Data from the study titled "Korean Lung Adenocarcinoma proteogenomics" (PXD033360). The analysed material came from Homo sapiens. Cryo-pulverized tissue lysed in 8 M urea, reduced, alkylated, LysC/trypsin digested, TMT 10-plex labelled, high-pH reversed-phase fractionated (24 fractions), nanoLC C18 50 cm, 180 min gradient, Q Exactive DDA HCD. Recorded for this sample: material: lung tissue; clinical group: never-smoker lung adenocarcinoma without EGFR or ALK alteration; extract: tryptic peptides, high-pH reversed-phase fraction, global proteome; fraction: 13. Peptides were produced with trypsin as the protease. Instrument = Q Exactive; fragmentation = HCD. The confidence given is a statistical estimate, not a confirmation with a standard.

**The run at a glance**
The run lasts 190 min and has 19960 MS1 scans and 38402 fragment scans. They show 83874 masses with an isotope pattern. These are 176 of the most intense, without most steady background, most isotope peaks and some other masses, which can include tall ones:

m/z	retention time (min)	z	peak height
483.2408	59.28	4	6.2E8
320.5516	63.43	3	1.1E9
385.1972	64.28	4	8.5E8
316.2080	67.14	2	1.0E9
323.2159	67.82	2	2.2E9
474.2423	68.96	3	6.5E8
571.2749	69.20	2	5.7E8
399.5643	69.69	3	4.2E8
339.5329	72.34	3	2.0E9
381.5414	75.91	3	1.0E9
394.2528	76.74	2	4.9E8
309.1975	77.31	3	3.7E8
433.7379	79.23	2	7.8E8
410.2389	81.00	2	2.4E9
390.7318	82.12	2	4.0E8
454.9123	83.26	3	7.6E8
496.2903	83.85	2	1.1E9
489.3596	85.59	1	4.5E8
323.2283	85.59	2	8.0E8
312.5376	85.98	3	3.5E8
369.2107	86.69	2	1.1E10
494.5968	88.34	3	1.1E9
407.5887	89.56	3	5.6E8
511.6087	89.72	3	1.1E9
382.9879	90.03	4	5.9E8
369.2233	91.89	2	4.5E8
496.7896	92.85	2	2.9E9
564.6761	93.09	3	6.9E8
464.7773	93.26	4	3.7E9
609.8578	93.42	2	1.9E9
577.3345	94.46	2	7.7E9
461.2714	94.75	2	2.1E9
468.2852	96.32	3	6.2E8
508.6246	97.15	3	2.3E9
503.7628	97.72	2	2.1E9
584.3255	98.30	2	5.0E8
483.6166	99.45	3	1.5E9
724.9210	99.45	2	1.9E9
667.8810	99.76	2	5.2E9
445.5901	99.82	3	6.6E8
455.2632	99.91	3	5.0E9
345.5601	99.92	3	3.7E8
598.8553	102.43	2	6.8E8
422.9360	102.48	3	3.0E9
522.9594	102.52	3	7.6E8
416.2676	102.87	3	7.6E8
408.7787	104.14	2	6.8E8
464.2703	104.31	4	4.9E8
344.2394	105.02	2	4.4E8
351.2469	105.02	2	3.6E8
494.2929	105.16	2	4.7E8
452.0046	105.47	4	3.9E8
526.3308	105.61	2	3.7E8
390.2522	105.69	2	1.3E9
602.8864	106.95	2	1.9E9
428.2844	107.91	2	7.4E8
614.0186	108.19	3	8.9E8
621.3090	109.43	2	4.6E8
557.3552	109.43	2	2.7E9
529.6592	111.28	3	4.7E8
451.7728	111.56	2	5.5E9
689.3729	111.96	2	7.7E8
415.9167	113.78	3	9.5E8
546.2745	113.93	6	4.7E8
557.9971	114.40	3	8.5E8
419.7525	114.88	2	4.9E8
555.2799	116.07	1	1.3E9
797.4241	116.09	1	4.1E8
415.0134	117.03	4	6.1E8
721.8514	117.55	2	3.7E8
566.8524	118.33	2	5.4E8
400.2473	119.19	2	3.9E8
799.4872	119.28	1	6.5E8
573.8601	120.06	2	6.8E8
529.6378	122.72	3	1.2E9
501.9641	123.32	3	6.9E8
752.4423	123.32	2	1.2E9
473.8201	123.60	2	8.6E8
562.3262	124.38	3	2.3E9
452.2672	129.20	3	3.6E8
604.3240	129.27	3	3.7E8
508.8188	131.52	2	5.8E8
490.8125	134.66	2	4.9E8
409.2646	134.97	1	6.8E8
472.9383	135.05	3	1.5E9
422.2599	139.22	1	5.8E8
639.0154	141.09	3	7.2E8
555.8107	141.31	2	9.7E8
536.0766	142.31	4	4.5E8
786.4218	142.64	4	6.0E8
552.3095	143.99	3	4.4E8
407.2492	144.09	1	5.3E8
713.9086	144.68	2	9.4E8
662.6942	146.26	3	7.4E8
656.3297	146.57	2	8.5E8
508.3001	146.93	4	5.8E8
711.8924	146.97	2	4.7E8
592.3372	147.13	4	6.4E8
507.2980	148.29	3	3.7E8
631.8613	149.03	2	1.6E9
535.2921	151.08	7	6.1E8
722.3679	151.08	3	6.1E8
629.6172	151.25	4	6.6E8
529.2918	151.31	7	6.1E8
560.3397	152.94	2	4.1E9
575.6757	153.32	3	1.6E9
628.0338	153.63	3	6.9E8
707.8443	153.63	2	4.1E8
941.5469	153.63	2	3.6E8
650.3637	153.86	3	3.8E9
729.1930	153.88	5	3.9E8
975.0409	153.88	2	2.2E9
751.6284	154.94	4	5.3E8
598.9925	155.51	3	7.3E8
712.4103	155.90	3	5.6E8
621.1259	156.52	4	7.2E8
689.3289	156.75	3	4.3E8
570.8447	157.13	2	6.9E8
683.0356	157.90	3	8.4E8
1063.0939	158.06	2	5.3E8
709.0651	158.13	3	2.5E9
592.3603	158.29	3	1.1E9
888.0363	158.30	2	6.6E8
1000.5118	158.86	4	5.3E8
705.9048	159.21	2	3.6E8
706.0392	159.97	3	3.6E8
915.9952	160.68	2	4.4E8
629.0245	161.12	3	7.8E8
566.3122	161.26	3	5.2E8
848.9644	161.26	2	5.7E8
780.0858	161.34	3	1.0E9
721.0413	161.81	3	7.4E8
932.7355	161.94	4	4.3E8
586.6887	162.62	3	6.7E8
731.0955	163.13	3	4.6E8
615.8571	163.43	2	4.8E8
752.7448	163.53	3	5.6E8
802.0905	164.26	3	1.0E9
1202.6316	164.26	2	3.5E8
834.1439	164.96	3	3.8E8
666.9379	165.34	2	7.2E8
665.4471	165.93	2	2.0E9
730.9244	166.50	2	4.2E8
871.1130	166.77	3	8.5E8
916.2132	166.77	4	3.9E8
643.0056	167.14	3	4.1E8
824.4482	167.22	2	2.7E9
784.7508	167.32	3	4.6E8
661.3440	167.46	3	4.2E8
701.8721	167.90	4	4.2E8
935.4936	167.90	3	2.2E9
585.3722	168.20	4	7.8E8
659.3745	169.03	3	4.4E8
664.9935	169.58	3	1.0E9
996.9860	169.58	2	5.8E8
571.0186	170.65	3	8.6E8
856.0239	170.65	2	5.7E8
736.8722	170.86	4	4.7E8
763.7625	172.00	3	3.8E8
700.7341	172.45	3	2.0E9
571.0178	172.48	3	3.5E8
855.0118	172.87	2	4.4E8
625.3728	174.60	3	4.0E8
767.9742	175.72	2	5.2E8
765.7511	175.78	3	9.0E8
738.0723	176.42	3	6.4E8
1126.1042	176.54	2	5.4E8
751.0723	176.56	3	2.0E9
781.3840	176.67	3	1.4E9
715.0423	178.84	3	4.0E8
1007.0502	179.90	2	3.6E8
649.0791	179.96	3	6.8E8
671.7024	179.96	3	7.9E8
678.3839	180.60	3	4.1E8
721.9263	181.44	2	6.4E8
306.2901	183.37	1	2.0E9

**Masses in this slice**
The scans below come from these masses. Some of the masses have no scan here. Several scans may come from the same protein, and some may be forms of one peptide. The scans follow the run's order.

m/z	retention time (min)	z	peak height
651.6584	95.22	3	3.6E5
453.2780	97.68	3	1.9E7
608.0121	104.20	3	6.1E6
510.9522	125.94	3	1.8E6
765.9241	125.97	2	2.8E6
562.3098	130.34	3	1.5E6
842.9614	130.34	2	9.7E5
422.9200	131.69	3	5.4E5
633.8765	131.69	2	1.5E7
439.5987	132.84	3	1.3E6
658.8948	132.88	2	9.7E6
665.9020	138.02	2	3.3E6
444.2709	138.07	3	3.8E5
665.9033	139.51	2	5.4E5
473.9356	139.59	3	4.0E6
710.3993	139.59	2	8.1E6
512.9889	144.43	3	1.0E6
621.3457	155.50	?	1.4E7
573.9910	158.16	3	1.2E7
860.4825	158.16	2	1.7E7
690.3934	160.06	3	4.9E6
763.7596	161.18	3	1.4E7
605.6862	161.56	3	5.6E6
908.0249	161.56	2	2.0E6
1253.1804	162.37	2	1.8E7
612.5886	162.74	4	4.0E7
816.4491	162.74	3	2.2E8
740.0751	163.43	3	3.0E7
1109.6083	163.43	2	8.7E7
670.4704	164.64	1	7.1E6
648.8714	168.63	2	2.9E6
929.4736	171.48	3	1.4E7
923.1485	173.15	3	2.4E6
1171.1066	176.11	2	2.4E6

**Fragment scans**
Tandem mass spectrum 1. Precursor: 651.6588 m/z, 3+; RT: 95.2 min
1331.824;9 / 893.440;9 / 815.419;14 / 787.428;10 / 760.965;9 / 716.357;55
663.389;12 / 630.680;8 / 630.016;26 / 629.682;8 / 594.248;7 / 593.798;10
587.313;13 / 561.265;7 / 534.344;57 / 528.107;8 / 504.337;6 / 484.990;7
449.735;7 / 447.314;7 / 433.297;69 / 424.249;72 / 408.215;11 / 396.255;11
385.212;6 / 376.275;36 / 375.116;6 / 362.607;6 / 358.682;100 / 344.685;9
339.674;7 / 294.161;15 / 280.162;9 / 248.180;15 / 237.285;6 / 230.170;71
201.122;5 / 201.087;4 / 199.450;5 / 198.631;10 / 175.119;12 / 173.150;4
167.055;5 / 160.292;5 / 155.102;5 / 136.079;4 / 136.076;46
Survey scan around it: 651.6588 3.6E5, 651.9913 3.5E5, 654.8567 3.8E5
Explained peaks: 358.68 -> b4 2+; 424.25 -> b2; 230.17 -> tag ion; 433.30 -> y2; 534.34 -> y3; 716.36 -> b4; 136.08 -> Y immonium; 376.28 -> y1; 294.16 -> b3 2+; 815.42 -> b5; 587.31 -> b3; 663.39 -> y4; 396.26 -> a2; 408.22 -> b5 2+; 787.43 -> a5; 893.44 -> y6; 449.74 -> b6-H2O 2+; 561.27 -> y9-NH3 2+; 375.12 -> int GSDD; 201.12 -> int VT
Likeliest peptide: [TMT6plex]-GHYEVTGSDDETGK[TMT6plex]
Estimated confidence: 99%
Source protein: Neuroblast differentiation-associated protein AHNAK (AHNAK, Q09666)

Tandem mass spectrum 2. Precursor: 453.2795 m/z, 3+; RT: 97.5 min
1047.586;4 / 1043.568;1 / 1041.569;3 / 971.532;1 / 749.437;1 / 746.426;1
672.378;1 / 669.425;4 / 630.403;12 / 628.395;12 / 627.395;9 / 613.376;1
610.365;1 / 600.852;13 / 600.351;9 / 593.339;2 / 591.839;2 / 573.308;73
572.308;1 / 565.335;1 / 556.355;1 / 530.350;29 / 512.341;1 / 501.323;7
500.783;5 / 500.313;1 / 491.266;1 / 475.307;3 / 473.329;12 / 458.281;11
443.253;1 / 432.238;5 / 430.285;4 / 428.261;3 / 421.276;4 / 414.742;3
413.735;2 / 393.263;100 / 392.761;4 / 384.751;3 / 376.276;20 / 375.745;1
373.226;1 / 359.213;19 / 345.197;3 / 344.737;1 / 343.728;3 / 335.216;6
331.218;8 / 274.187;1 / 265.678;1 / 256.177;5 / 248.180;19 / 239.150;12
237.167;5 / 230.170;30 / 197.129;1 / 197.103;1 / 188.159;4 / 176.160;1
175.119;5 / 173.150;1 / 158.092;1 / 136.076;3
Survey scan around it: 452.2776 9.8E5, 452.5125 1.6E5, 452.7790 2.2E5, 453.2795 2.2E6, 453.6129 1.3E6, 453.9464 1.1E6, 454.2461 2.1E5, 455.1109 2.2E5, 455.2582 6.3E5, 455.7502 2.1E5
Explained peaks: 393.26 -> y5 2+; 573.31 -> b3; 230.17 -> tag ion; 530.35 -> y3; 376.28 -> y1; 359.21 -> b1; 473.33 -> y2; 458.28 -> b2; 331.22 -> a1; 335.22 -> y4-NH3 2+; 237.17 -> y2 2+; 256.18 -> int VR; 669.43 -> y4-NH3; 430.29 -> a2; 414.74 -> b5 2+; 384.75 -> y5-NH3 2+; 343.73 -> y4 2+; 672.38 -> b4; 512.34 -> y3-H2O; 500.31 -> y7 2+; 443.25 -> b6 2+; 265.68 -> y3 2+
Likeliest peptide: [TMT6plex]-EVDVRGPK[TMT6plex]
Estimated confidence: 99%
Source protein: Neuroblast differentiation-associated protein AHNAK (AHNAK, Q09666)

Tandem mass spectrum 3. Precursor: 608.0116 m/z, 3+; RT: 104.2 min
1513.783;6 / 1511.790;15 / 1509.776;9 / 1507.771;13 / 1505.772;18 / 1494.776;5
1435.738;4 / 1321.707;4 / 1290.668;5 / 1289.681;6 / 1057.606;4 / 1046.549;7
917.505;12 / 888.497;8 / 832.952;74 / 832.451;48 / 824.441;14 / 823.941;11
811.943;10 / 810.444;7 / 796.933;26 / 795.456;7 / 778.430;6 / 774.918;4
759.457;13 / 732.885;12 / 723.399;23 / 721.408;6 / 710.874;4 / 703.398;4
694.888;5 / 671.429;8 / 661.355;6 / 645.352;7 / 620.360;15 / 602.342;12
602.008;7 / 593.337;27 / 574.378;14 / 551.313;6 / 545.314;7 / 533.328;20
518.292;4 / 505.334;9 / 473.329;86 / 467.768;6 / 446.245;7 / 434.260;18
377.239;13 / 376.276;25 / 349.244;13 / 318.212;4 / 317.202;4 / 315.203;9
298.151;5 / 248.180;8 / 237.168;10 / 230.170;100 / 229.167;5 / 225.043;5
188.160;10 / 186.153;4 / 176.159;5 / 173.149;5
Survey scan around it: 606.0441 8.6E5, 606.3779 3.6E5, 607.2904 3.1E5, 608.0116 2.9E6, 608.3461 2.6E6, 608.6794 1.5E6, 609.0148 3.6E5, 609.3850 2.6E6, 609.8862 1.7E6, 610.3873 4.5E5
Explained peaks: 230.17 -> tag ion; 473.33 -> y2; 376.28 -> y1; 723.40 -> y12 2+; 533.33 -> b3; 434.26 -> b2; 620.36 -> b4; 574.38 -> y3; 759.46 -> y5; 349.24 -> a1; 377.24 -> b1; 602.34 -> prec-NH3 3+; 917.51 -> b7-NH3; 237.17 -> y2 2+; 505.33 -> a3; 888.50 -> y6; 1046.55 -> b8-NH3; 645.35 -> y10 2+; 602.01 -> prec-H2O 3+; 467.77 -> b7 2+; 778.43 -> b6; 721.41 -> b5; 551.31 -> y8 2+; 694.89 -> y11 2+; 703.40 -> b5-H2O
Likeliest peptide: [TMT6plex]-FGVSTGREGQTPK[TMT6plex]
Estimated confidence: 99%
Source protein: Neuroblast differentiation-associated protein AHNAK (AHNAK, Q09666)

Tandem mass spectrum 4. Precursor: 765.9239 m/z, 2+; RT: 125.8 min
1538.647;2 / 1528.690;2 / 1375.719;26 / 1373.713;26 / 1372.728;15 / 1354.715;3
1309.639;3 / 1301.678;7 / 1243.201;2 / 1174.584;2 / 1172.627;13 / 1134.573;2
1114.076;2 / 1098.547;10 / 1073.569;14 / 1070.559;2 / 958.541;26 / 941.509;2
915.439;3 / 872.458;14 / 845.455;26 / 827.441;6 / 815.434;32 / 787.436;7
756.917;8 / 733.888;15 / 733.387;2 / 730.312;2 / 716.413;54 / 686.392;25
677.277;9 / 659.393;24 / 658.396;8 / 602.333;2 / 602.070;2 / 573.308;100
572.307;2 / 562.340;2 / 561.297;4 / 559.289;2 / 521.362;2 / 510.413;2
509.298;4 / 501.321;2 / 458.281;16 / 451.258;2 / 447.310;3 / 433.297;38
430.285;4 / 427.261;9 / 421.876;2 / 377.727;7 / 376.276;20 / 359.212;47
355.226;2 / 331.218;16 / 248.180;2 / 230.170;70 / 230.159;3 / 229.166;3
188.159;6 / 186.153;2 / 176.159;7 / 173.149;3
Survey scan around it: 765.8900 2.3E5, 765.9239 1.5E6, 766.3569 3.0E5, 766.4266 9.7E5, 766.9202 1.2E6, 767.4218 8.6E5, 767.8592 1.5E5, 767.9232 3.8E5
Explained peaks: 573.31 -> b3; 230.17 -> tag ion; 716.41 -> y5; 359.21 -> b1; 433.30 -> y2; 815.43 -> b5; 958.54 -> y7; 845.46 -> y6; 686.39 -> b4; 659.39 -> y4; 376.28 -> y1; 458.28 -> b2; 331.22 -> a1; 872.46 -> b6; 1073.57 -> y8; 1172.63 -> y9; 1098.55 -> b8; 658.40 -> a4; 756.92 -> prec-H2O 2+; 787.44 -> a5; 827.44 -> y6-H2O; 430.29 -> a2; 1070.56 -> a8; 562.34 -> y3; 941.51 -> y7-NH3
Likeliest peptide: [TMT6plex]-EVDIEGPEGK[TMT6plex]
Estimated confidence: 99%
Source protein: Neuroblast differentiation-associated protein AHNAK (AHNAK, Q09666)

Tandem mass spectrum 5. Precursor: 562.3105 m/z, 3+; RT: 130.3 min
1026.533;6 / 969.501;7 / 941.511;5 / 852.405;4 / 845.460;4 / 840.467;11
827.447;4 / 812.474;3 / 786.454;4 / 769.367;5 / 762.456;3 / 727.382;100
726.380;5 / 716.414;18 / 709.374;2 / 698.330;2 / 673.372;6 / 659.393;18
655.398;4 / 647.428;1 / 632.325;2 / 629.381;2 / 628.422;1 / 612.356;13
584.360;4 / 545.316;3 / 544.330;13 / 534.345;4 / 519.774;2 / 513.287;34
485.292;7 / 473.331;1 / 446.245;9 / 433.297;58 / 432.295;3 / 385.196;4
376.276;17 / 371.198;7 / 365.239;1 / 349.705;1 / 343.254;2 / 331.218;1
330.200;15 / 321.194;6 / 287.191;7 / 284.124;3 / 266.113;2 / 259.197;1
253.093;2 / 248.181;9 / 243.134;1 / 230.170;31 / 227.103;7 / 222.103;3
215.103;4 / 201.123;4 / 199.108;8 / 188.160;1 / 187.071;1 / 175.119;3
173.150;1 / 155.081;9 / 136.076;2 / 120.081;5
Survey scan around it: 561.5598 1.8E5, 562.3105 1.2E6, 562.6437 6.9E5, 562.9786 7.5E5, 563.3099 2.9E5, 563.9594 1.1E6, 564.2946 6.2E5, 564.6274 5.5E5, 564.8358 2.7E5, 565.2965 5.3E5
Against scan 4, the neutral mass is about 154.08 Da heavier. Recurring here: scan 4's y1, y2, y4, y5 and y6. Shifted by that mass: scan 4's b1 to 513.29 (b3 here), b2 to 612.36 (b4 here), b3 to 727.38 (b5 here), b4 to 840.47 (b6 here), b5 to 969.50 (b7 here).
Explained peaks: 727.38 -> b5; 433.30 -> y2; 513.29 -> b3; 230.17 -> tag ion; 716.41 -> y5; 659.39 -> y4; 376.28 -> y1; 330.20 -> y4 2+; 612.36 -> b4; 544.33 -> y3-H2O; 840.47 -> b6; 155.08 -> int GP; 199.11 -> int PE-CO; 227.10 -> int PE; 969.50 -> b7; 485.29 -> a3; 287.19 -> b1; 321.19 -> y4-H2O 2+; 1026.53 -> b8; 941.51 -> y7-NH3; 827.45 -> y6-H2O; 845.46 -> y6; 584.36 -> a4; 215.10 -> int VD; 812.47 -> a6; 284.12 -> int EGP; 545.32 -> y3-NH3; 266.11 -> int EGP-H2O; 709.37 -> b5-H2O; 349.71 -> y5-H2O 2+; 187.07 -> int EG; 259.20 -> a1; 243.13 -> int IE
Likeliest peptide: [TMT6plex]-GPEVDIEGPEGK[TMT6plex]
Estimated confidence: 99%
Source protein: Neuroblast differentiation-associated protein AHNAK (AHNAK, Q09666)

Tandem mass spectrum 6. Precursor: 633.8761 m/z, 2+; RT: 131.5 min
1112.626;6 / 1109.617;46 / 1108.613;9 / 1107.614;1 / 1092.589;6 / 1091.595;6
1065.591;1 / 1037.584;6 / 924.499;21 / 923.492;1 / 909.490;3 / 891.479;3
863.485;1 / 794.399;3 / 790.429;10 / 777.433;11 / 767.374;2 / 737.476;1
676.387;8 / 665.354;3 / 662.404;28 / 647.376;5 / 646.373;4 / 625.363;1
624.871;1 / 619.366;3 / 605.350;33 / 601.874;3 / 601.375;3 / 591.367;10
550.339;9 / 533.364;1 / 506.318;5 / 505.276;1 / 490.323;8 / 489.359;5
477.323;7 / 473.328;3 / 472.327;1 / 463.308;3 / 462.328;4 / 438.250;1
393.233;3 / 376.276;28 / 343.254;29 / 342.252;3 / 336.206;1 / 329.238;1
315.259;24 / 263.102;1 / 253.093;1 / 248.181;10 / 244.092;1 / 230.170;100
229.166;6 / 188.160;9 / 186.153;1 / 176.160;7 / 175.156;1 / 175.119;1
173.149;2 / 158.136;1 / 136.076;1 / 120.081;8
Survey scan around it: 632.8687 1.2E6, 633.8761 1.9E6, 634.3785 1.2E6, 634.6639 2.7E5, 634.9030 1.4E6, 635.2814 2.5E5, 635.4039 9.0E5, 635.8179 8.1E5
Explained peaks: 230.17 -> tag ion; 605.35 -> b3; 343.25 -> b1; 376.28 -> y1; 662.40 -> y4; 315.26 -> a1; 924.50 -> y6; 777.43 -> y5; 591.37 -> y3; 790.43 -> b5; 490.32 -> b2; 120.08 -> F immonium; 676.39 -> b4; 477.32 -> y2; 462.33 -> a2; 891.48 -> b6; 625.36 -> prec-NH3 2+; 263.10 -> int FD; 863.49 -> a6; 624.87 -> prec-H2O 2+
Likeliest peptide: [TMT6plex]-IFDANTK[TMT6plex]
Estimated confidence: 85%

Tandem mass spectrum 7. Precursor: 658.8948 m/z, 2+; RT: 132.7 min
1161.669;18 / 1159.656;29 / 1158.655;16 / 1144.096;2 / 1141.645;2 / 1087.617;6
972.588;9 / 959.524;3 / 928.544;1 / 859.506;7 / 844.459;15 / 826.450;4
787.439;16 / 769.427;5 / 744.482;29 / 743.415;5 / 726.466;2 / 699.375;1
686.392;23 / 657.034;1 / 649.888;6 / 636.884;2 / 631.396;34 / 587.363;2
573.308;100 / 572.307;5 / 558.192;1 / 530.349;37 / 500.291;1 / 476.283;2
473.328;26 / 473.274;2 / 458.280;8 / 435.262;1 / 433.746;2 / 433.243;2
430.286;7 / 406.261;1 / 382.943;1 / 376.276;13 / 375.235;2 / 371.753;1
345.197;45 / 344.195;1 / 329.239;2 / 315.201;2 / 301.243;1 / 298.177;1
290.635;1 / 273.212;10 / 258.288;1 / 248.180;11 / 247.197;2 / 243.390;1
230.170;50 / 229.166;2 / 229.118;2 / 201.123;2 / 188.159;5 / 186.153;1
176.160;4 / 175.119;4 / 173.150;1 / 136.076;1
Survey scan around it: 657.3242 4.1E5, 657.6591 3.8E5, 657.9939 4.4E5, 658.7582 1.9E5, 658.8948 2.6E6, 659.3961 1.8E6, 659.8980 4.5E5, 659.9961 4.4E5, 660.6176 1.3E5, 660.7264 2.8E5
Explained peaks: 573.31 -> b3; 230.17 -> tag ion; 345.20 -> b1; 530.35 -> y3; 631.40 -> y4; 744.48 -> y5; 473.33 -> y2; 686.39 -> b4; 787.44 -> b5; 844.46 -> b6; 376.28 -> y1; 972.59 -> y7; 458.28 -> b2; 430.29 -> a2; 859.51 -> y6; 649.89 -> prec-H2O 2+; 769.43 -> b5-H2O; 826.45 -> b6-H2O; 201.12 -> int ID-CO; 726.47 -> y5-H2O; 229.12 -> int ID
Likeliest peptide: [TMT6plex]-DIDITGPK[TMT6plex]
Estimated confidence: 99%
Source protein: Neuroblast differentiation-associated protein AHNAK (AHNAK, Q09666)

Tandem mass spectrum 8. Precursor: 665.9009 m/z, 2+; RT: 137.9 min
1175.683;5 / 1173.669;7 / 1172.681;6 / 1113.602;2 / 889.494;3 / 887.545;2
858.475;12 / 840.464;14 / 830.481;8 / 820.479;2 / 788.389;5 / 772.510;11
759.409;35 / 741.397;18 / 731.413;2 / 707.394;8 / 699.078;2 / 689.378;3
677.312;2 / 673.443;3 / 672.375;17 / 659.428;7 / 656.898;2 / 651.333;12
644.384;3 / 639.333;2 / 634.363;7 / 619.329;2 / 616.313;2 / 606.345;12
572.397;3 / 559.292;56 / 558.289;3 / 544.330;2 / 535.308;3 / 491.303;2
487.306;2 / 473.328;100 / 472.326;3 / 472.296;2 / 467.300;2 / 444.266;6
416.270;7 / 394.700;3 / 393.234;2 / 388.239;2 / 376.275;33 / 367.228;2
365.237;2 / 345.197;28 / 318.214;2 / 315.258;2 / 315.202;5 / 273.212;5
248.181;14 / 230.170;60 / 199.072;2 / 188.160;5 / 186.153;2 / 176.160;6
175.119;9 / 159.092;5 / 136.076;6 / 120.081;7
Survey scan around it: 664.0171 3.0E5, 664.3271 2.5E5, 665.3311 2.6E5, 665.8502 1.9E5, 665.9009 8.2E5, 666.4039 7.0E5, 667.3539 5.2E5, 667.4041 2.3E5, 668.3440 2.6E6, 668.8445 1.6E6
Explained peaks: 473.33 -> y2; 230.17 -> tag ion; 559.29 -> b3; 759.41 -> b5; 376.28 -> y1; 345.20 -> b1; 741.40 -> b5-H2O; 672.38 -> b4; 840.46 -> b6-H2O; 858.48 -> b6; 772.51 -> y5; 830.48 -> a6; 659.43 -> y4; 416.27 -> a2; 444.27 -> b2; 572.40 -> y3; 644.38 -> a4; 887.55 -> y6; 731.41 -> a5; 656.90 -> prec-H2O 2+
Likeliest peptide: [TMT6plex]-DVDISVPK[TMT6plex]
Estimated confidence: 99%
Source protein: Neuroblast differentiation-associated protein AHNAK (AHNAK, Q09666)

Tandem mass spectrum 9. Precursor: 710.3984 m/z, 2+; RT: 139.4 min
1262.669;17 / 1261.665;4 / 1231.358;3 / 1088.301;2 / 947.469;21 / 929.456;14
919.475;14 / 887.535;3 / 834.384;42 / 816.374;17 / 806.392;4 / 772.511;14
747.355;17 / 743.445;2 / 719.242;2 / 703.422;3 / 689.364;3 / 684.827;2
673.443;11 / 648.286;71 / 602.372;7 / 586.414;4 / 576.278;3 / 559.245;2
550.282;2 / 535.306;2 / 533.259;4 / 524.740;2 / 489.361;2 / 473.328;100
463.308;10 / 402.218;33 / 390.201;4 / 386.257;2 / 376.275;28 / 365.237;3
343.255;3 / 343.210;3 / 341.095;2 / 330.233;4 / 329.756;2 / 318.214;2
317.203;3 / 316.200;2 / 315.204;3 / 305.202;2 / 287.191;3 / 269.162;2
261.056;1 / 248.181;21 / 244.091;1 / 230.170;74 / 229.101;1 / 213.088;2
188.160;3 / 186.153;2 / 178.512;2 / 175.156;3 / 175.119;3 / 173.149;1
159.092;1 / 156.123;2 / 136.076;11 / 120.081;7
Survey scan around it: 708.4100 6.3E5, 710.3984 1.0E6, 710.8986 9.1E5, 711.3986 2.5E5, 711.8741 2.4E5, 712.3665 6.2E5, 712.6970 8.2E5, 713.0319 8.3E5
Explained peaks: 473.33 -> y2; 230.17 -> tag ion; 648.29 -> b4; 834.38 -> b6; 402.22 -> b2; 376.28 -> y1; 947.47 -> b7; 816.37 -> b6-H2O; 747.36 -> b5; 919.48 -> a7; 772.51 -> y5; 929.46 -> b7-H2O; 673.44 -> y4; 586.41 -> y3; 806.39 -> a6; 533.26 -> b3; 287.19 -> b1; 887.54 -> y6
Likeliest peptide: [TMT6plex]-GDMDVSLPK[TMT6plex]
Estimated confidence: 99%
Source protein: Neuroblast differentiation-associated protein AHNAK (AHNAK, Q09666)

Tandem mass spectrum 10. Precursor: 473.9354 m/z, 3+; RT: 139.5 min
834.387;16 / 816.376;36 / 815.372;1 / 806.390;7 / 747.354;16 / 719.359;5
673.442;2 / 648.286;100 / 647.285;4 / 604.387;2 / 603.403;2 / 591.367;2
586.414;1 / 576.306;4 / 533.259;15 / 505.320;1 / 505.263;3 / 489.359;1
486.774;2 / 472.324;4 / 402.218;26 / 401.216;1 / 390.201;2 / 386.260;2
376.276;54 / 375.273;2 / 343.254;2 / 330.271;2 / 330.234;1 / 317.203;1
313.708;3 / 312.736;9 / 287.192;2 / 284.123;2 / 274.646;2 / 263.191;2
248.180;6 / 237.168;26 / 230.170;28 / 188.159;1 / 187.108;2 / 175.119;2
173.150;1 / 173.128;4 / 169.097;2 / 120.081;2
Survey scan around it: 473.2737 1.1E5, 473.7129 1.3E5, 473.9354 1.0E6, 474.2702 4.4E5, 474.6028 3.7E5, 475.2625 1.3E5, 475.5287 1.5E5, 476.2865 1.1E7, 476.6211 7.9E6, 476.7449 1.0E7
Same neutral mass as scan 9, at another charge and at about the same time. Shared peaks include that scan's b2, b3, b4, b5, b6, y1, y3 and y4.
Explained peaks: 648.29 -> b4; 376.28 -> y1; 816.38 -> b6-H2O; 230.17 -> tag ion; 237.17 -> y2 2+; 402.22 -> b2; 834.39 -> b6; 747.35 -> b5; 533.26 -> b3; 806.39 -> a6; 719.36 -> a5; 505.26 -> a3; 169.10 -> int VS-H2O; 187.11 -> int VS; 287.19 -> b1; 673.44 -> y4; 586.41 -> y3
Likeliest peptide: [TMT6plex]-GDMDVSLPK[TMT6plex]
Estimated confidence: 99%
Source protein: Neuroblast differentiation-associated protein AHNAK (AHNAK, Q09666)

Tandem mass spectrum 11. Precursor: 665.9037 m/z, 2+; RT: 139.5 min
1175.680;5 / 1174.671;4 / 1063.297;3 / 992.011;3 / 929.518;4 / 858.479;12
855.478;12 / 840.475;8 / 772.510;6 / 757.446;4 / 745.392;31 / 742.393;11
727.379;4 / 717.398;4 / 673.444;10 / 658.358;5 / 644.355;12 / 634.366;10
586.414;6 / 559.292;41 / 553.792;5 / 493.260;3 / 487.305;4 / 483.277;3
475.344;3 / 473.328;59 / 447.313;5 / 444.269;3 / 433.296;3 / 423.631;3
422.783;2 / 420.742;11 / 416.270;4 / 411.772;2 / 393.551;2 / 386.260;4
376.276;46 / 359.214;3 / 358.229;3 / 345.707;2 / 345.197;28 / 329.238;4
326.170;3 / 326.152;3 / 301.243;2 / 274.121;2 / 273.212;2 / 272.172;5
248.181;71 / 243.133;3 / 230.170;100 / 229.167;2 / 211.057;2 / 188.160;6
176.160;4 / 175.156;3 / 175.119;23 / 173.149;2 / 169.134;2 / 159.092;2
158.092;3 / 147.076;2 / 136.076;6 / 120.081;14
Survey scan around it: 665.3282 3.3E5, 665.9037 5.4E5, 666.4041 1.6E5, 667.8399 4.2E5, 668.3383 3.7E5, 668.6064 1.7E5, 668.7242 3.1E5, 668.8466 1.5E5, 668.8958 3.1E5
Explained peaks: 230.17 -> tag ion; 473.33 -> y2; 376.28 -> y1; 559.29 -> b3; 745.39 -> b5; 345.20 -> b1; 858.48 -> b6; 673.44 -> y4; 772.51 -> y5; 586.41 -> y3; 658.36 -> b4; 727.38 -> b5-H2O; 416.27 -> a2; 717.40 -> a5; 444.27 -> b2
Likeliest peptide: [TMT6plex]-DVDVSLPK[TMT6plex]
Estimated confidence: 99%
Source protein: Neuroblast differentiation-associated protein AHNAK (AHNAK, Q09666)

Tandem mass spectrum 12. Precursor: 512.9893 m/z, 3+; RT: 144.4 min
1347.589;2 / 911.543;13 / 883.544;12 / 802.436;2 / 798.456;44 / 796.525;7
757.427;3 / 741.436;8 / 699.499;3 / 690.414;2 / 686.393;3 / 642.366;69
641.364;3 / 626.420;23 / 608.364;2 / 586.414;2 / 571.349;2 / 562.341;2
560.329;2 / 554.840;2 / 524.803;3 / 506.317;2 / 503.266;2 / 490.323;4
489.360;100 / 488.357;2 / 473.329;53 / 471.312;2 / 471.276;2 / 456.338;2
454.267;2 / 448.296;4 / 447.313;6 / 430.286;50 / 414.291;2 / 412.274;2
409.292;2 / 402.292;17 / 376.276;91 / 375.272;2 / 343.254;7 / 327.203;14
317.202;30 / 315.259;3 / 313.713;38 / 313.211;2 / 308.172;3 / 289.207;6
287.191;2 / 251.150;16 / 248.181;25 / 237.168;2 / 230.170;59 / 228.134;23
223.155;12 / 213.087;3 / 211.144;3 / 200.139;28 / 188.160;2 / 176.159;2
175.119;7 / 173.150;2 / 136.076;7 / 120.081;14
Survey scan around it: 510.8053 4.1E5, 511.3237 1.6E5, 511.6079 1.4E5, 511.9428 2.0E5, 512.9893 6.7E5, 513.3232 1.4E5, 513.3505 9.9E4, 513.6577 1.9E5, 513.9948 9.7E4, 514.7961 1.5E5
Explained peaks: 489.36 -> y2; 376.28 -> y1; 642.37 -> b4; 230.17 -> tag ion; 430.29 -> b2; 798.46 -> b6; 313.71 -> y3 2+; 317.20 -> b1; 626.42 -> y3; 402.29 -> a2; 251.15 -> int LH; 911.54 -> b7; 223.16 -> int LH-CO; 883.54 -> a7; 741.44 -> b5; 796.53 -> y5; 289.21 -> a1; 448.30 -> y6 2+; 213.09 -> int PD; 308.17 -> int GLH; 211.14 -> int IP; 524.80 -> b8 2+; 412.27 -> b2-H2O
Likeliest peptide: [TMT6plex]-SIPDVGLHLK[TMT6plex]
Estimated confidence: 99%
Source protein: Neuroblast differentiation-associated protein AHNAK (AHNAK, Q09666)

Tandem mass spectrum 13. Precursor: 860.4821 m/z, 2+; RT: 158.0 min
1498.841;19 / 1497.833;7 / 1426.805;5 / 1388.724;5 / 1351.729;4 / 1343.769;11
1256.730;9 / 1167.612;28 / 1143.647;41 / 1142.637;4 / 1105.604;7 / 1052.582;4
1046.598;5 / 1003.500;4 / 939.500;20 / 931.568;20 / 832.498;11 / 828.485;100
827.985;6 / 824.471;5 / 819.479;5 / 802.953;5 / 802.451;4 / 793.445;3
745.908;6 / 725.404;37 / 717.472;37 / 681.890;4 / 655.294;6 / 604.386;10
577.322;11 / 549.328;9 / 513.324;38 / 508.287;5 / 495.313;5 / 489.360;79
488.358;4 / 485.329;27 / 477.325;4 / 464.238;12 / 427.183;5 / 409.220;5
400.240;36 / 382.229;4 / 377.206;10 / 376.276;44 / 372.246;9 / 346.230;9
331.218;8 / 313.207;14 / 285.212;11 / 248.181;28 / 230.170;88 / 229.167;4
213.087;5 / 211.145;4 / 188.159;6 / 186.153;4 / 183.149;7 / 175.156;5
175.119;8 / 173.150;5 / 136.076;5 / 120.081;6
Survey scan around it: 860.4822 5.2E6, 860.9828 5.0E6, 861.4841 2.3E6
Explained peaks: 828.49 -> prec-CH4SO 2+; 230.17 -> tag ion; 489.36 -> y2; 376.28 -> y1; 1143.65 -> y8; 513.32 -> b3-CH4SO; 725.40 -> b5-CH4SO; 717.47 -> y4; 400.24 -> b2-CH4SO; 1167.61 -> b9-CH4SO; 931.57 -> y6; 939.50 -> b7-CH4SO; 464.24 -> b2; 1343.77 -> y10; 577.32 -> b3; 832.50 -> y5; 604.39 -> y3; 377.21 -> b1; 1256.73 -> y9; 549.33 -> a3; 655.29 -> int PDVDLD; 427.18 -> int PDVD; 1046.60 -> y7; 824.47 -> b6-CH4SO; 1052.58 -> b8-CH4SO; 1003.50 -> b7
Likeliest peptide: [TMT6plex]-M[Oxidation]SLPDVDLDLK[TMT6plex]
Estimated confidence: 99%
Source protein: Neuroblast differentiation-associated protein AHNAK (AHNAK, Q09666)

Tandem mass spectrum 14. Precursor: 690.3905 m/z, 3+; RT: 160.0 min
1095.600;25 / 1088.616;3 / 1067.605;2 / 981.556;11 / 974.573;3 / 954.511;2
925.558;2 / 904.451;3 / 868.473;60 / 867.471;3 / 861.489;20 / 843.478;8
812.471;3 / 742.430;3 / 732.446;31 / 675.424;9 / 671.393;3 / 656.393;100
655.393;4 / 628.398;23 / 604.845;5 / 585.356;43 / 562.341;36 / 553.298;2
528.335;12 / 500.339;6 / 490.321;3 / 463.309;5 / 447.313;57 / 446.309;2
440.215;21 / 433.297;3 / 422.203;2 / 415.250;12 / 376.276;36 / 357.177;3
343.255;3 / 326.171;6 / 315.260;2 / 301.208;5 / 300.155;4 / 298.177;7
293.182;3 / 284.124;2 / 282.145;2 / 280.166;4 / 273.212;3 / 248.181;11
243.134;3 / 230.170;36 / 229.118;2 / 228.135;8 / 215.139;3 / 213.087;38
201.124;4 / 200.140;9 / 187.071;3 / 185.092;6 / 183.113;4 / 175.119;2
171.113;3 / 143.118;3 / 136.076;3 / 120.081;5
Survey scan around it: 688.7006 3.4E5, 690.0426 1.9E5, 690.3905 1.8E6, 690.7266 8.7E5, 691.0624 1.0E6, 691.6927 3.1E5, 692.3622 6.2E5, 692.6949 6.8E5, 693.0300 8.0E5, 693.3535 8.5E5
Explained peaks: 656.39 -> b5; 868.47 -> b7; 447.31 -> y2; 585.36 -> b4; 213.09 -> int PD; 562.34 -> y3; 230.17 -> tag ion; 376.28 -> y1; 732.45 -> y5; 1095.60 -> b9; 628.40 -> a5; 440.22 -> int PDIN; 861.49 -> y6; 528.34 -> b3; 415.25 -> b2; 981.56 -> b8; 200.14 -> int NL-CO; 675.42 -> y4; 228.14 -> int NL; 843.48 -> y6-H2O; 500.34 -> a3; 326.17 -> int PDI; 185.09 -> int PD-CO; 301.21 -> b1; 201.12 -> int DI-CO; 300.16 -> int IEG; 171.11 -> int LG; 357.18 -> int NIE; 273.21 -> a1; 243.13 -> int IE; 974.57 -> y7; 187.07 -> int EG; 1088.62 -> y8; 143.12 -> int LG-CO; 215.14 -> int IE-CO; 284.12 -> int APD; 229.12 -> int DI; 553.30 -> int PDINI; 1067.61 -> a9; 282.15 -> int IEG-H2O
Likeliest peptide: [TMT6plex]-ANLGAPDINIEGLDAK[TMT6plex]
Estimated confidence: 99%
Source protein: Neuroblast differentiation-associated protein AHNAK (AHNAK, Q09666)

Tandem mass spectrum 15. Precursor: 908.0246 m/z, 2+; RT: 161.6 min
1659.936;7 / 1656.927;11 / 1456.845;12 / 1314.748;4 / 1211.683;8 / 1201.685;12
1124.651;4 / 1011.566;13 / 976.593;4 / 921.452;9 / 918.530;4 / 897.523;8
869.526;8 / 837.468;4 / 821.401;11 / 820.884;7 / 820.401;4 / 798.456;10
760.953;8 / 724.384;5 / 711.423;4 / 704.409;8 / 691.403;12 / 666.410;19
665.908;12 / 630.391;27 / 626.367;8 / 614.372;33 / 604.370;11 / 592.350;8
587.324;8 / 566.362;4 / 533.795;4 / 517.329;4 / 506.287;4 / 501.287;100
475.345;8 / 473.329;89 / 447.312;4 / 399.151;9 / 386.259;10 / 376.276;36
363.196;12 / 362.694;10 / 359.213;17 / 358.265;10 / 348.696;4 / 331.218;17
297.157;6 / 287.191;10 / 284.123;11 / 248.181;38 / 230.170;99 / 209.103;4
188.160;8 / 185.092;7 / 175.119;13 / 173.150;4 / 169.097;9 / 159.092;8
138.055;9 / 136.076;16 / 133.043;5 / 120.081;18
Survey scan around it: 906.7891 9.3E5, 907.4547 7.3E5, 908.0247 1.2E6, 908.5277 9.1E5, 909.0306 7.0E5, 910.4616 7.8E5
Explained peaks: 501.29 -> b3; 230.17 -> tag ion; 473.33 -> y2; 376.28 -> y1; 614.37 -> b4; 1011.57 -> b8; 691.40 -> y4; 1201.69 -> y9; 604.37 -> y3; 798.46 -> b6; 386.26 -> b2; 358.27 -> a2; 287.19 -> b1; 869.53 -> a7; 897.52 -> b7; 1211.68 -> b10; 185.09 -> int PS; 1124.65 -> b9; 711.42 -> b5; 918.53 -> y6
Likeliest peptide: [TMT6plex]-GVDLPSVNLSMPK[TMT6plex]
Estimated confidence: 99%
Source protein: Neuroblast differentiation-associated protein AHNAK (AHNAK, Q09666)

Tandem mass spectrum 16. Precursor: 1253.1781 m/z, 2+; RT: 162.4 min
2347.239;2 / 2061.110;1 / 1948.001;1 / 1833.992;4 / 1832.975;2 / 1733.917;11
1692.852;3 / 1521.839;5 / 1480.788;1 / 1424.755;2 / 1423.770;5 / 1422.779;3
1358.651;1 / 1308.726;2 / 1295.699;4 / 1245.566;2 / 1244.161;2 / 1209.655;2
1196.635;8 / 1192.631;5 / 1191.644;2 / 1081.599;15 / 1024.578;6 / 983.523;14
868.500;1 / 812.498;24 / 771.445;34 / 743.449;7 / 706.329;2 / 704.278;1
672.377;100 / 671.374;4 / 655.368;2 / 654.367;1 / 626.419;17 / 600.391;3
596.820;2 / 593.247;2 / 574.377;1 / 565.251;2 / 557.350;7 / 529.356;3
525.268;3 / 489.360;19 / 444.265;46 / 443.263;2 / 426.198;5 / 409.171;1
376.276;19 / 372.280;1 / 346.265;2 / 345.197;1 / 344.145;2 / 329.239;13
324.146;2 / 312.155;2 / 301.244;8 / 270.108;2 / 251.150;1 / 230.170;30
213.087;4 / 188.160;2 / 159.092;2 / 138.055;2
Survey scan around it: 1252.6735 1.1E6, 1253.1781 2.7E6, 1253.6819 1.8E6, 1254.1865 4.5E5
Explained peaks: 672.38 -> b4; 444.27 -> b2; 771.45 -> b5; 230.17 -> tag ion; 812.50 -> y4; 489.36 -> y2; 376.28 -> y1; 626.42 -> y3; 1081.60 -> y7; 983.52 -> b7; 329.24 -> b1; 1733.92 -> y13; 301.24 -> a1; 1196.64 -> b9; 743.45 -> a5; 557.35 -> b3; 1024.58 -> y6; 426.20 -> int PDVN; 1192.63 -> y8-NH3; 1521.84 -> y11; 1423.77 -> b11; 213.09 -> int PD; 1295.70 -> b10; 1833.99 -> y14 isotope; 1692.85 -> b14; 1422.78 -> y10; 525.27 -> int PDVNV; 529.36 -> a3; 1832.98 -> y14; 1308.73 -> y9; 1244.16 -> prec-NH3 2+; 1191.64 -> y8-H2O; 1209.66 -> y8; 344.15 -> int DID; 312.16 -> int DVP; 159.09 -> W immonium; 270.11 -> int GPD; 324.15 -> int WH; 655.37 -> b4-H2O isotope; 251.15 -> int HL; 868.50 -> b6; 1480.79 -> b12; 1948.00 -> y15; 2061.11 -> y16; 654.37 -> b4-H2O
Likeliest peptide: [TMT6plex]-VDIDVPDVNVQGPDWHLK[TMT6plex] at M+1
Estimated confidence: 90%
Source protein: Neuroblast differentiation-associated protein AHNAK (AHNAK, Q09666)

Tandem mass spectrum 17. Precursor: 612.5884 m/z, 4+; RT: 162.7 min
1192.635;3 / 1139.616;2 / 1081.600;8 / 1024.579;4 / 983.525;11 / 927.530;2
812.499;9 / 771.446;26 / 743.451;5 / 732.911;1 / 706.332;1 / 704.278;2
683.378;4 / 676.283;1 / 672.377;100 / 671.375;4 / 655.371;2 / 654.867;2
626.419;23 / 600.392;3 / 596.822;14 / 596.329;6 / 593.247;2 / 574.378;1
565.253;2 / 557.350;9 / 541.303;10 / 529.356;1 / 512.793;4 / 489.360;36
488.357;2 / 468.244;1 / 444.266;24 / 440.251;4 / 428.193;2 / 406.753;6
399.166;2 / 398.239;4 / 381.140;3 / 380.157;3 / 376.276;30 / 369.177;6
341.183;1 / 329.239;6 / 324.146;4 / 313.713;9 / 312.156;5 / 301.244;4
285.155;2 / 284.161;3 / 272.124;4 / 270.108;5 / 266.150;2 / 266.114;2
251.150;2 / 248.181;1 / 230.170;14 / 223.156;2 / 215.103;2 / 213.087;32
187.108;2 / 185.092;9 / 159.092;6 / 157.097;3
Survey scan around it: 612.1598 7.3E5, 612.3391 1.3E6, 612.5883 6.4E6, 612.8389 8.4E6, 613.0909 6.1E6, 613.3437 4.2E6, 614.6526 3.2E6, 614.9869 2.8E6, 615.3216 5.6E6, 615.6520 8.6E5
Explained peaks: 672.38 -> b4; 489.36 -> y2; 213.09 -> int PD; 376.28 -> y1; 771.45 -> b5; 444.27 -> b2; 626.42 -> y3; 230.17 -> tag ion; 596.82 -> y8-NH3 2+; 983.53 -> b7; 541.30 -> y7 2+; 185.09 -> int PD-CO; 313.71 -> y3 2+; 812.50 -> y4; 557.35 -> b3; 1081.60 -> y7; 406.75 -> y4 2+; 329.24 -> b1; 159.09 -> W immonium; 596.33 -> y8-H2O 2+; 369.18 -> int PDVG; 270.11 -> int GPD; 312.16 -> int DVP; 743.45 -> a5; 512.79 -> y6 2+; 683.38 -> y10 2+; 272.12 -> int DVG; 1024.58 -> y6; 301.24 -> a1; 398.24 -> y4-NH3 2+; 324.15 -> int WH; 1192.64 -> y8-NH3; 157.10 -> int VG; 187.11 -> int DV-CO; 215.10 -> int DV; 927.53 -> y5; 1139.62 -> b9; 285.16 -> int GVQ; 251.15 -> int HL; 655.37 -> y9 2+ isotope; 223.16 -> int HL-CO; 654.87 -> y9 2+; 399.17 -> int PDW; 529.36 -> a3; 732.91 -> y11 2+; 468.24 -> int PDVGV
Likeliest peptide: [TMT6plex]-VDIDVPDVGVQGPDWHLK[TMT6plex]
Estimated confidence: 99%
Source protein: Neuroblast differentiation-associated protein AHNAK (AHNAK, Q09666)

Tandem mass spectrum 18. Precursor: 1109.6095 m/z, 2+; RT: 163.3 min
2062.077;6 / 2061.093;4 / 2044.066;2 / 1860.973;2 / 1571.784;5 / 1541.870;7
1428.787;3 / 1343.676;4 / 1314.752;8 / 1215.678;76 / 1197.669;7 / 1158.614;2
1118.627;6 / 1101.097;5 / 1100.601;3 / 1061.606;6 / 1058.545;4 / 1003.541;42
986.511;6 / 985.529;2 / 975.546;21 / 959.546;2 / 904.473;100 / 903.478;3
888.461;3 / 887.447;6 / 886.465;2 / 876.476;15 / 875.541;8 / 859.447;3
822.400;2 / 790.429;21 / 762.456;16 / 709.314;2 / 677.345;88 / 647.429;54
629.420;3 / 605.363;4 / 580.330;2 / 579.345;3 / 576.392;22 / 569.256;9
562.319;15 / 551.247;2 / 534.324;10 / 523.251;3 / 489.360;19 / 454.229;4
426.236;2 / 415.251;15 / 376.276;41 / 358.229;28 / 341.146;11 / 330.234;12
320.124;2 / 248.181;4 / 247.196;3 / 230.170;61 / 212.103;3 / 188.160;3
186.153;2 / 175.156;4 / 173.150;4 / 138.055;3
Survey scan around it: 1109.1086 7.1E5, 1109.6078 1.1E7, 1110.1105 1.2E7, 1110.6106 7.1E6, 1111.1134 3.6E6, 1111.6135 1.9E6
Explained peaks: 904.47 -> b6; 677.35 -> b4; 1215.68 -> y10; 230.17 -> tag ion; 647.43 -> y4; 1003.54 -> b7; 376.28 -> y1; 358.23 -> b1; 576.39 -> y3; 790.43 -> b5; 975.55 -> a7; 489.36 -> y2; 762.46 -> y5; 876.48 -> a6; 562.32 -> b3; 415.25 -> b2; 330.23 -> a1; 341.15 -> int PGGE; 534.32 -> a3; 569.26 -> int PGGEID; 875.54 -> y6; 1314.75 -> y11; 1541.87 -> y13; 1197.67 -> y10-H2O; 1118.63 -> y9; 887.45 -> b6-NH3; 1061.61 -> y8; 986.51 -> b7-NH3; 1571.78 -> b13; 1101.10 -> prec-NH3 2+; 1343.68 -> b11; 454.23 -> int PGGEI; 1428.79 -> y12; 629.42 -> y4-H2O; 1100.60 -> b8; 212.10 -> int PGG; 320.12 -> int GFD; 985.53 -> b7-H2O; 886.47 -> b6-H2O
Likeliest peptide: [TMT6plex]-QGFDLNVPGGEIDASLK[TMT6plex]
Estimated confidence: 99%
Source protein: Neuroblast differentiation-associated protein AHNAK (AHNAK, Q09666)

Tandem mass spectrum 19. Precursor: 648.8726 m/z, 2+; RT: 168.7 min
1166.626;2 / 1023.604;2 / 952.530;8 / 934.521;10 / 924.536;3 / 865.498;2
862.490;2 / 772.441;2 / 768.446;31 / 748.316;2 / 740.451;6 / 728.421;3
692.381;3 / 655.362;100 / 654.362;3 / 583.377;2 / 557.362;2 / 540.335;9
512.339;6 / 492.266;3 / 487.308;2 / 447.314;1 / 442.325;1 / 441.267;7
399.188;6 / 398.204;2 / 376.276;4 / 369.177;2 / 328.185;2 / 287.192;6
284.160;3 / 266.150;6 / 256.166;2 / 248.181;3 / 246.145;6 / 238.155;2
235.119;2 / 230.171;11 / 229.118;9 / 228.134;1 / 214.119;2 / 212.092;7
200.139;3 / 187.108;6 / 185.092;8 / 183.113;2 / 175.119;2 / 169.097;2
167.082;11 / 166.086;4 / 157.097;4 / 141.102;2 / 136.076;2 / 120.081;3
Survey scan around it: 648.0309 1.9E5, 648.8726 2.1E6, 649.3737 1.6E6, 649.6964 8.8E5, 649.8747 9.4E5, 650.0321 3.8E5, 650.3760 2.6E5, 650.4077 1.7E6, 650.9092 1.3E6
Explained peaks: 655.36 -> b5; 768.45 -> b6; 230.17 -> tag ion; 167.08 -> int PS-H2O; 934.52 -> b8-H2O; 540.34 -> b4; 229.12 -> y2-NH3; 185.09 -> int PS; 952.53 -> b8; 441.27 -> b3; 266.15 -> int PSV-H2O; 287.19 -> b1; 246.15 -> y2; 512.34 -> a4; 187.11 -> int SV; 740.45 -> a6; 157.10 -> int GV; 924.54 -> a8; 284.16 -> int PSV; 398.20 -> int PSVN; 369.18 -> int PGVD; 214.12 -> int VN; 169.10 -> int SV-H2O; 865.50 -> b7; 328.19 -> y3-NH3; 228.13 -> y2-H2O
Likeliest peptide: [TMT6plex]-GPGVDLPSVNL
Estimated confidence: 99%
Source protein: Neuroblast differentiation-associated protein AHNAK (AHNAK, Q09666)

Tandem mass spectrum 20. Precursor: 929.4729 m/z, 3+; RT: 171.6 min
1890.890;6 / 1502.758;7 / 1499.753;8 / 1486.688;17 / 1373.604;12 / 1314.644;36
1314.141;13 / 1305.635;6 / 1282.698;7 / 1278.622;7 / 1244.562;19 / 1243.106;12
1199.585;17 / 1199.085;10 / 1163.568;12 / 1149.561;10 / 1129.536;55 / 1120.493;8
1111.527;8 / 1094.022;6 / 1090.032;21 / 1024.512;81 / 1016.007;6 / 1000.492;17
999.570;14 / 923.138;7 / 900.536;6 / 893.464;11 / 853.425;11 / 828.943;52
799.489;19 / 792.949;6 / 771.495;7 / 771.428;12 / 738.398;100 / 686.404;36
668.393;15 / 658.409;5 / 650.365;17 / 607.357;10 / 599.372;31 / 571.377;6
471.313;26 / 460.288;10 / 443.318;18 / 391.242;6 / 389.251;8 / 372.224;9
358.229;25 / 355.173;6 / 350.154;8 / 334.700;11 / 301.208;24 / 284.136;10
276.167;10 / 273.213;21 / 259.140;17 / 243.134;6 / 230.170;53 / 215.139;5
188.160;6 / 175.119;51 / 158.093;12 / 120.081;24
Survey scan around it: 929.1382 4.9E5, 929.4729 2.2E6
Explained peaks: 738.40 -> y6; 1024.51 -> b17 2+; 1129.54 -> y9; 230.17 -> tag ion; 828.94 -> b14 2+; 175.12 -> y1; 686.40 -> b5; 599.37 -> b4; 471.31 -> b3; 358.23 -> b2; 120.08 -> F immonium; 301.21 -> b1; 1090.03 -> b18 2+; 273.21 -> a1; 1244.56 -> y10; 799.49 -> b6; 443.32 -> a3; 1000.49 -> y8; 1486.69 -> y12; 650.37 -> b11 2+; 259.14 -> y2-NH3; 1199.59 -> b20 2+ isotope; 668.39 -> b5-H2O; 999.57 -> b8; 771.43 -> b13 2+; 1243.11 -> y22 2+; 1163.57 -> b19 2+; 1373.60 -> y11; 158.09 -> y1-NH3; 893.46 -> b15 2+; 853.43 -> y7; 1199.09 -> b20 2+; 460.29 -> y4; 276.17 -> y2; 607.36 -> y5; 372.22 -> y3-NH3; 1111.53 -> y9-H2O; 389.25 -> y3; 350.15 -> int MFA; 923.14 -> prec-H2O 3+; 771.50 -> a6; 1282.70 -> b11-NH3; 571.38 -> a4; 1094.02 -> y19 2+; 243.13 -> int LE; 1016.01 -> b17-NH3 2+; 215.14 -> int LT; 658.41 -> a5
Likeliest peptide: [TMT6plex]-AGLQSLEASGRLEDEFDMFALTR at M+1
Estimated confidence: 99%
Source protein: Target of Myb1 membrane trafficking protein (TOM1, O60784)

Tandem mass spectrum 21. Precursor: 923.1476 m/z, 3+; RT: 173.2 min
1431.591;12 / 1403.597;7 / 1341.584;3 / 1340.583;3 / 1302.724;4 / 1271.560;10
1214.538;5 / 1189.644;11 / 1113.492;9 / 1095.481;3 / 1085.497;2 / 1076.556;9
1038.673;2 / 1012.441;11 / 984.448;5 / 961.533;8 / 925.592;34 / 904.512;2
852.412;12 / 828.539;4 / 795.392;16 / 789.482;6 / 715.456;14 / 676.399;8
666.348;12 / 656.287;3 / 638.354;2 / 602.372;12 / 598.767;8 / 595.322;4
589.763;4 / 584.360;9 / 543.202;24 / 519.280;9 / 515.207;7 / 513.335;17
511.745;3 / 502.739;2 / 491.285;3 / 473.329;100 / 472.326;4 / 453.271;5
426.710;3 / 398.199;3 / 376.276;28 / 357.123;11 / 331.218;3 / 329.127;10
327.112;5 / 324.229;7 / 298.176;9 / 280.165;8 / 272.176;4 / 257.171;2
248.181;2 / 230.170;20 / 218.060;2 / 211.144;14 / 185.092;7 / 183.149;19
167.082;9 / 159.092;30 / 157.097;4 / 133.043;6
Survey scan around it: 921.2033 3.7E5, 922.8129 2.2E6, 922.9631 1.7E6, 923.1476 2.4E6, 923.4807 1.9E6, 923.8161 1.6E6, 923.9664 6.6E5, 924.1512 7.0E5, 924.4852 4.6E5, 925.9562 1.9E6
Explained peaks: 473.33 -> y2; 925.59 -> y6; 376.28 -> y1; 230.17 -> tag ion; 183.15 -> int LP-CO; 795.39 -> b5; 715.46 -> y4; 211.14 -> int LP; 602.37 -> y3; 1431.59 -> b11; 666.35 -> b4; 852.41 -> b6; 1012.44 -> b7; 1271.56 -> b10; 519.28 -> b3; 298.18 -> int PSL; 167.08 -> int PS-H2O; 584.36 -> y3-H2O; 1113.49 -> b8; 280.17 -> int PSL-H2O; 185.09 -> int PS; 1403.60 -> a11; 324.23 -> int LLP; 133.04 -> C(cam) immonium; 453.27 -> int PILE; 984.45 -> a7; 1214.54 -> b9; 157.10 -> int PS-CO; 828.54 -> y5; 331.22 -> b1; 491.29 -> a3; 1095.48 -> b8-H2O; 638.35 -> a4; 218.06 -> int GC[Carbamidomethyl]; 1038.67 -> y7; 1085.50 -> a8
Likeliest peptide: [TMT6plex]-TGMFEGC[Carbamidomethyl]TTGC[Carbamidomethyl]PSLLPILEPK[TMT6plex] at M+1
Estimated confidence: 99%
Source protein: Epidermal retinol dehydrogenase 2 (SDR16C5, Q8N3Y7)

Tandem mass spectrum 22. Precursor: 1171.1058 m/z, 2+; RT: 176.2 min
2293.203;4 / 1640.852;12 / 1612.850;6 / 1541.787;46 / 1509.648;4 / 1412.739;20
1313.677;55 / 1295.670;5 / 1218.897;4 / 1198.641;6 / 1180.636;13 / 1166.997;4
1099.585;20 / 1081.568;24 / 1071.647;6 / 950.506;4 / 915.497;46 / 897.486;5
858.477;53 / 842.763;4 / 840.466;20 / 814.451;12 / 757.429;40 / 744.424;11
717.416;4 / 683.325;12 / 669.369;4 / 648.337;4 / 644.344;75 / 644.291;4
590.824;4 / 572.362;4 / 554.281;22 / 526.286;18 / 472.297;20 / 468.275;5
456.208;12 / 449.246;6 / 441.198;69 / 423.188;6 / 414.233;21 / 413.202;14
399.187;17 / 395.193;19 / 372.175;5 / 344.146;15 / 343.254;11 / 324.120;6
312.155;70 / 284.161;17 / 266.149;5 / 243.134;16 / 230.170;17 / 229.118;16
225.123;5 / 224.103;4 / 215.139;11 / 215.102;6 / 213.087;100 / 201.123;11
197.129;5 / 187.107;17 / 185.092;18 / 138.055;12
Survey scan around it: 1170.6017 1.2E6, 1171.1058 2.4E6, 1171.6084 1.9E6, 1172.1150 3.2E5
Explained peaks: 213.09 -> int PD; 644.34 -> b4; 312.16 -> int VPD; 441.20 -> int EVPD; 1313.68 -> b11; 858.48 -> b6; 1541.79 -> b13; 915.50 -> b7; 757.43 -> b5; 1081.57 -> b9-H2O; 554.28 -> int PDVEL; 472.30 -> b2; 1099.59 -> b9; 1412.74 -> b12; 840.47 -> b6-H2O; 185.09 -> int PS; 230.17 -> tag ion; 284.16 -> int PSV; 187.11 -> int SV; 399.19 -> int PSVD; 243.13 -> y2-H2O; 229.12 -> int DL; 344.15 -> int DVE; 1180.64 -> b10-H2O; 683.33 -> y6-H2O; 1640.85 -> b14; 343.25 -> b1; 215.14 -> int LT; 201.12 -> int DL-CO; 1612.85 -> a14; 1198.64 -> b10; 215.10 -> int VD; 897.49 -> b7-H2O; 1295.67 -> b11-H2O; 197.13 -> int VP; 372.18 -> y3-H2O; 266.15 -> int PSV-H2O
Likeliest peptide: [TMT6plex]-LEGDLTGPSVDVEVPDVELE
Estimated confidence: 90%
Source protein: Neuroblast differentiation-associated protein AHNAK (AHNAK, Q09666)

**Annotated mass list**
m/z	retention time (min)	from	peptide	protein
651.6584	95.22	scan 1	[TMT6plex]-GHYEVTGSDDETGK[TMT6plex]	AHNAK
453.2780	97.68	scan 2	[TMT6plex]-EVDVRGPK[TMT6plex]	AHNAK
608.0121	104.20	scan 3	[TMT6plex]-FGVSTGREGQTPK[TMT6plex]	AHNAK
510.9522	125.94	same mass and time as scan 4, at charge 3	[TMT6plex]-EVDIEGPEGK[TMT6plex]	AHNAK
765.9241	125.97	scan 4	[TMT6plex]-EVDIEGPEGK[TMT6plex]	AHNAK
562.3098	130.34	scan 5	[TMT6plex]-GPEVDIEGPEGK[TMT6plex]	AHNAK
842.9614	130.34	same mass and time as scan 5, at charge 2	[TMT6plex]-GPEVDIEGPEGK[TMT6plex]	AHNAK
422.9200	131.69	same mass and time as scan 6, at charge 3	[TMT6plex]-IFDANTK[TMT6plex]	-
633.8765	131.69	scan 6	[TMT6plex]-IFDANTK[TMT6plex]	-
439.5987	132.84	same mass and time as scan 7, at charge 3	[TMT6plex]-DIDITGPK[TMT6plex]	AHNAK
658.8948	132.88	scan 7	[TMT6plex]-DIDITGPK[TMT6plex]	AHNAK
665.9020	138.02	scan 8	[TMT6plex]-DVDISVPK[TMT6plex]	AHNAK
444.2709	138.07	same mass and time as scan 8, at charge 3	[TMT6plex]-DVDISVPK[TMT6plex]	AHNAK
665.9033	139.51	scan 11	[TMT6plex]-DVDVSLPK[TMT6plex]	AHNAK
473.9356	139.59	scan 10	[TMT6plex]-GDMDVSLPK[TMT6plex]	AHNAK
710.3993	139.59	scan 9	[TMT6plex]-GDMDVSLPK[TMT6plex]	AHNAK
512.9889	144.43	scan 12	[TMT6plex]-SIPDVGLHLK[TMT6plex]	AHNAK
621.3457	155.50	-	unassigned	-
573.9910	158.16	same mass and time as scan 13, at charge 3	[TMT6plex]-M[Oxidation]SLPDVDLDLK[TMT6plex]	AHNAK
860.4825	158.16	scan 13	[TMT6plex]-M[Oxidation]SLPDVDLDLK[TMT6plex]	AHNAK
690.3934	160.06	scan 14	[TMT6plex]-ANLGAPDINIEGLDAK[TMT6plex]	AHNAK
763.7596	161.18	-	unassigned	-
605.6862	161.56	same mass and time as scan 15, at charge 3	[TMT6plex]-GVDLPSVNLSMPK[TMT6plex]	AHNAK
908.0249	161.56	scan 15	[TMT6plex]-GVDLPSVNLSMPK[TMT6plex]	AHNAK
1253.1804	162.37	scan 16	[TMT6plex]-VDIDVPDVNVQGPDWHLK[TMT6plex] at M+1	AHNAK
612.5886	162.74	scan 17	[TMT6plex]-VDIDVPDVGVQGPDWHLK[TMT6plex]	AHNAK
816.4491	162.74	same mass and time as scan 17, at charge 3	[TMT6plex]-VDIDVPDVGVQGPDWHLK[TMT6plex]	AHNAK
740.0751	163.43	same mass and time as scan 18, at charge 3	[TMT6plex]-QGFDLNVPGGEIDASLK[TMT6plex]	AHNAK
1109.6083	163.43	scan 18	[TMT6plex]-QGFDLNVPGGEIDASLK[TMT6plex]	AHNAK
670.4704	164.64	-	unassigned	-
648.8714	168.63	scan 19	[TMT6plex]-GPGVDLPSVNL	AHNAK
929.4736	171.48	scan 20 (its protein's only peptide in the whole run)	[TMT6plex]-AGLQSLEASGRLEDEFDMFALTR at M+1	TOM1 (rests on one peptide)
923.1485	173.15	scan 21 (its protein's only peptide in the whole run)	[TMT6plex]-TGMFEGC[Carbamidomethyl]TTGC[Carbamidomethyl]PSLLPILEPK[TMT6plex] at M+1	SDR16C5 (rests on one peptide)
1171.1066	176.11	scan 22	[TMT6plex]-LEGDLTGPSVDVEVPDVELE	AHNAK

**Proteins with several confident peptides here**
- Scans 1, 2, 3, 4, 5, 7, 8, 9, 10, 11, 12, 13, 14, 15, 16, 17, 18, 19 and 22: 18 peptides of Neuroblast differentiation-associated protein AHNAK (AHNAK, Q09666). These scans cover residues 314-326, 602-609, 1067-1077, 1452-1461, 1596-1603, 2142-2161, 2876-2893, 3004-3021, 3107-3115, 3377-3384, 4490-4501, 5040-5056, 5147-5154, 5166-5181, 5282-5296 and 5834-5847 of its 5890 residues.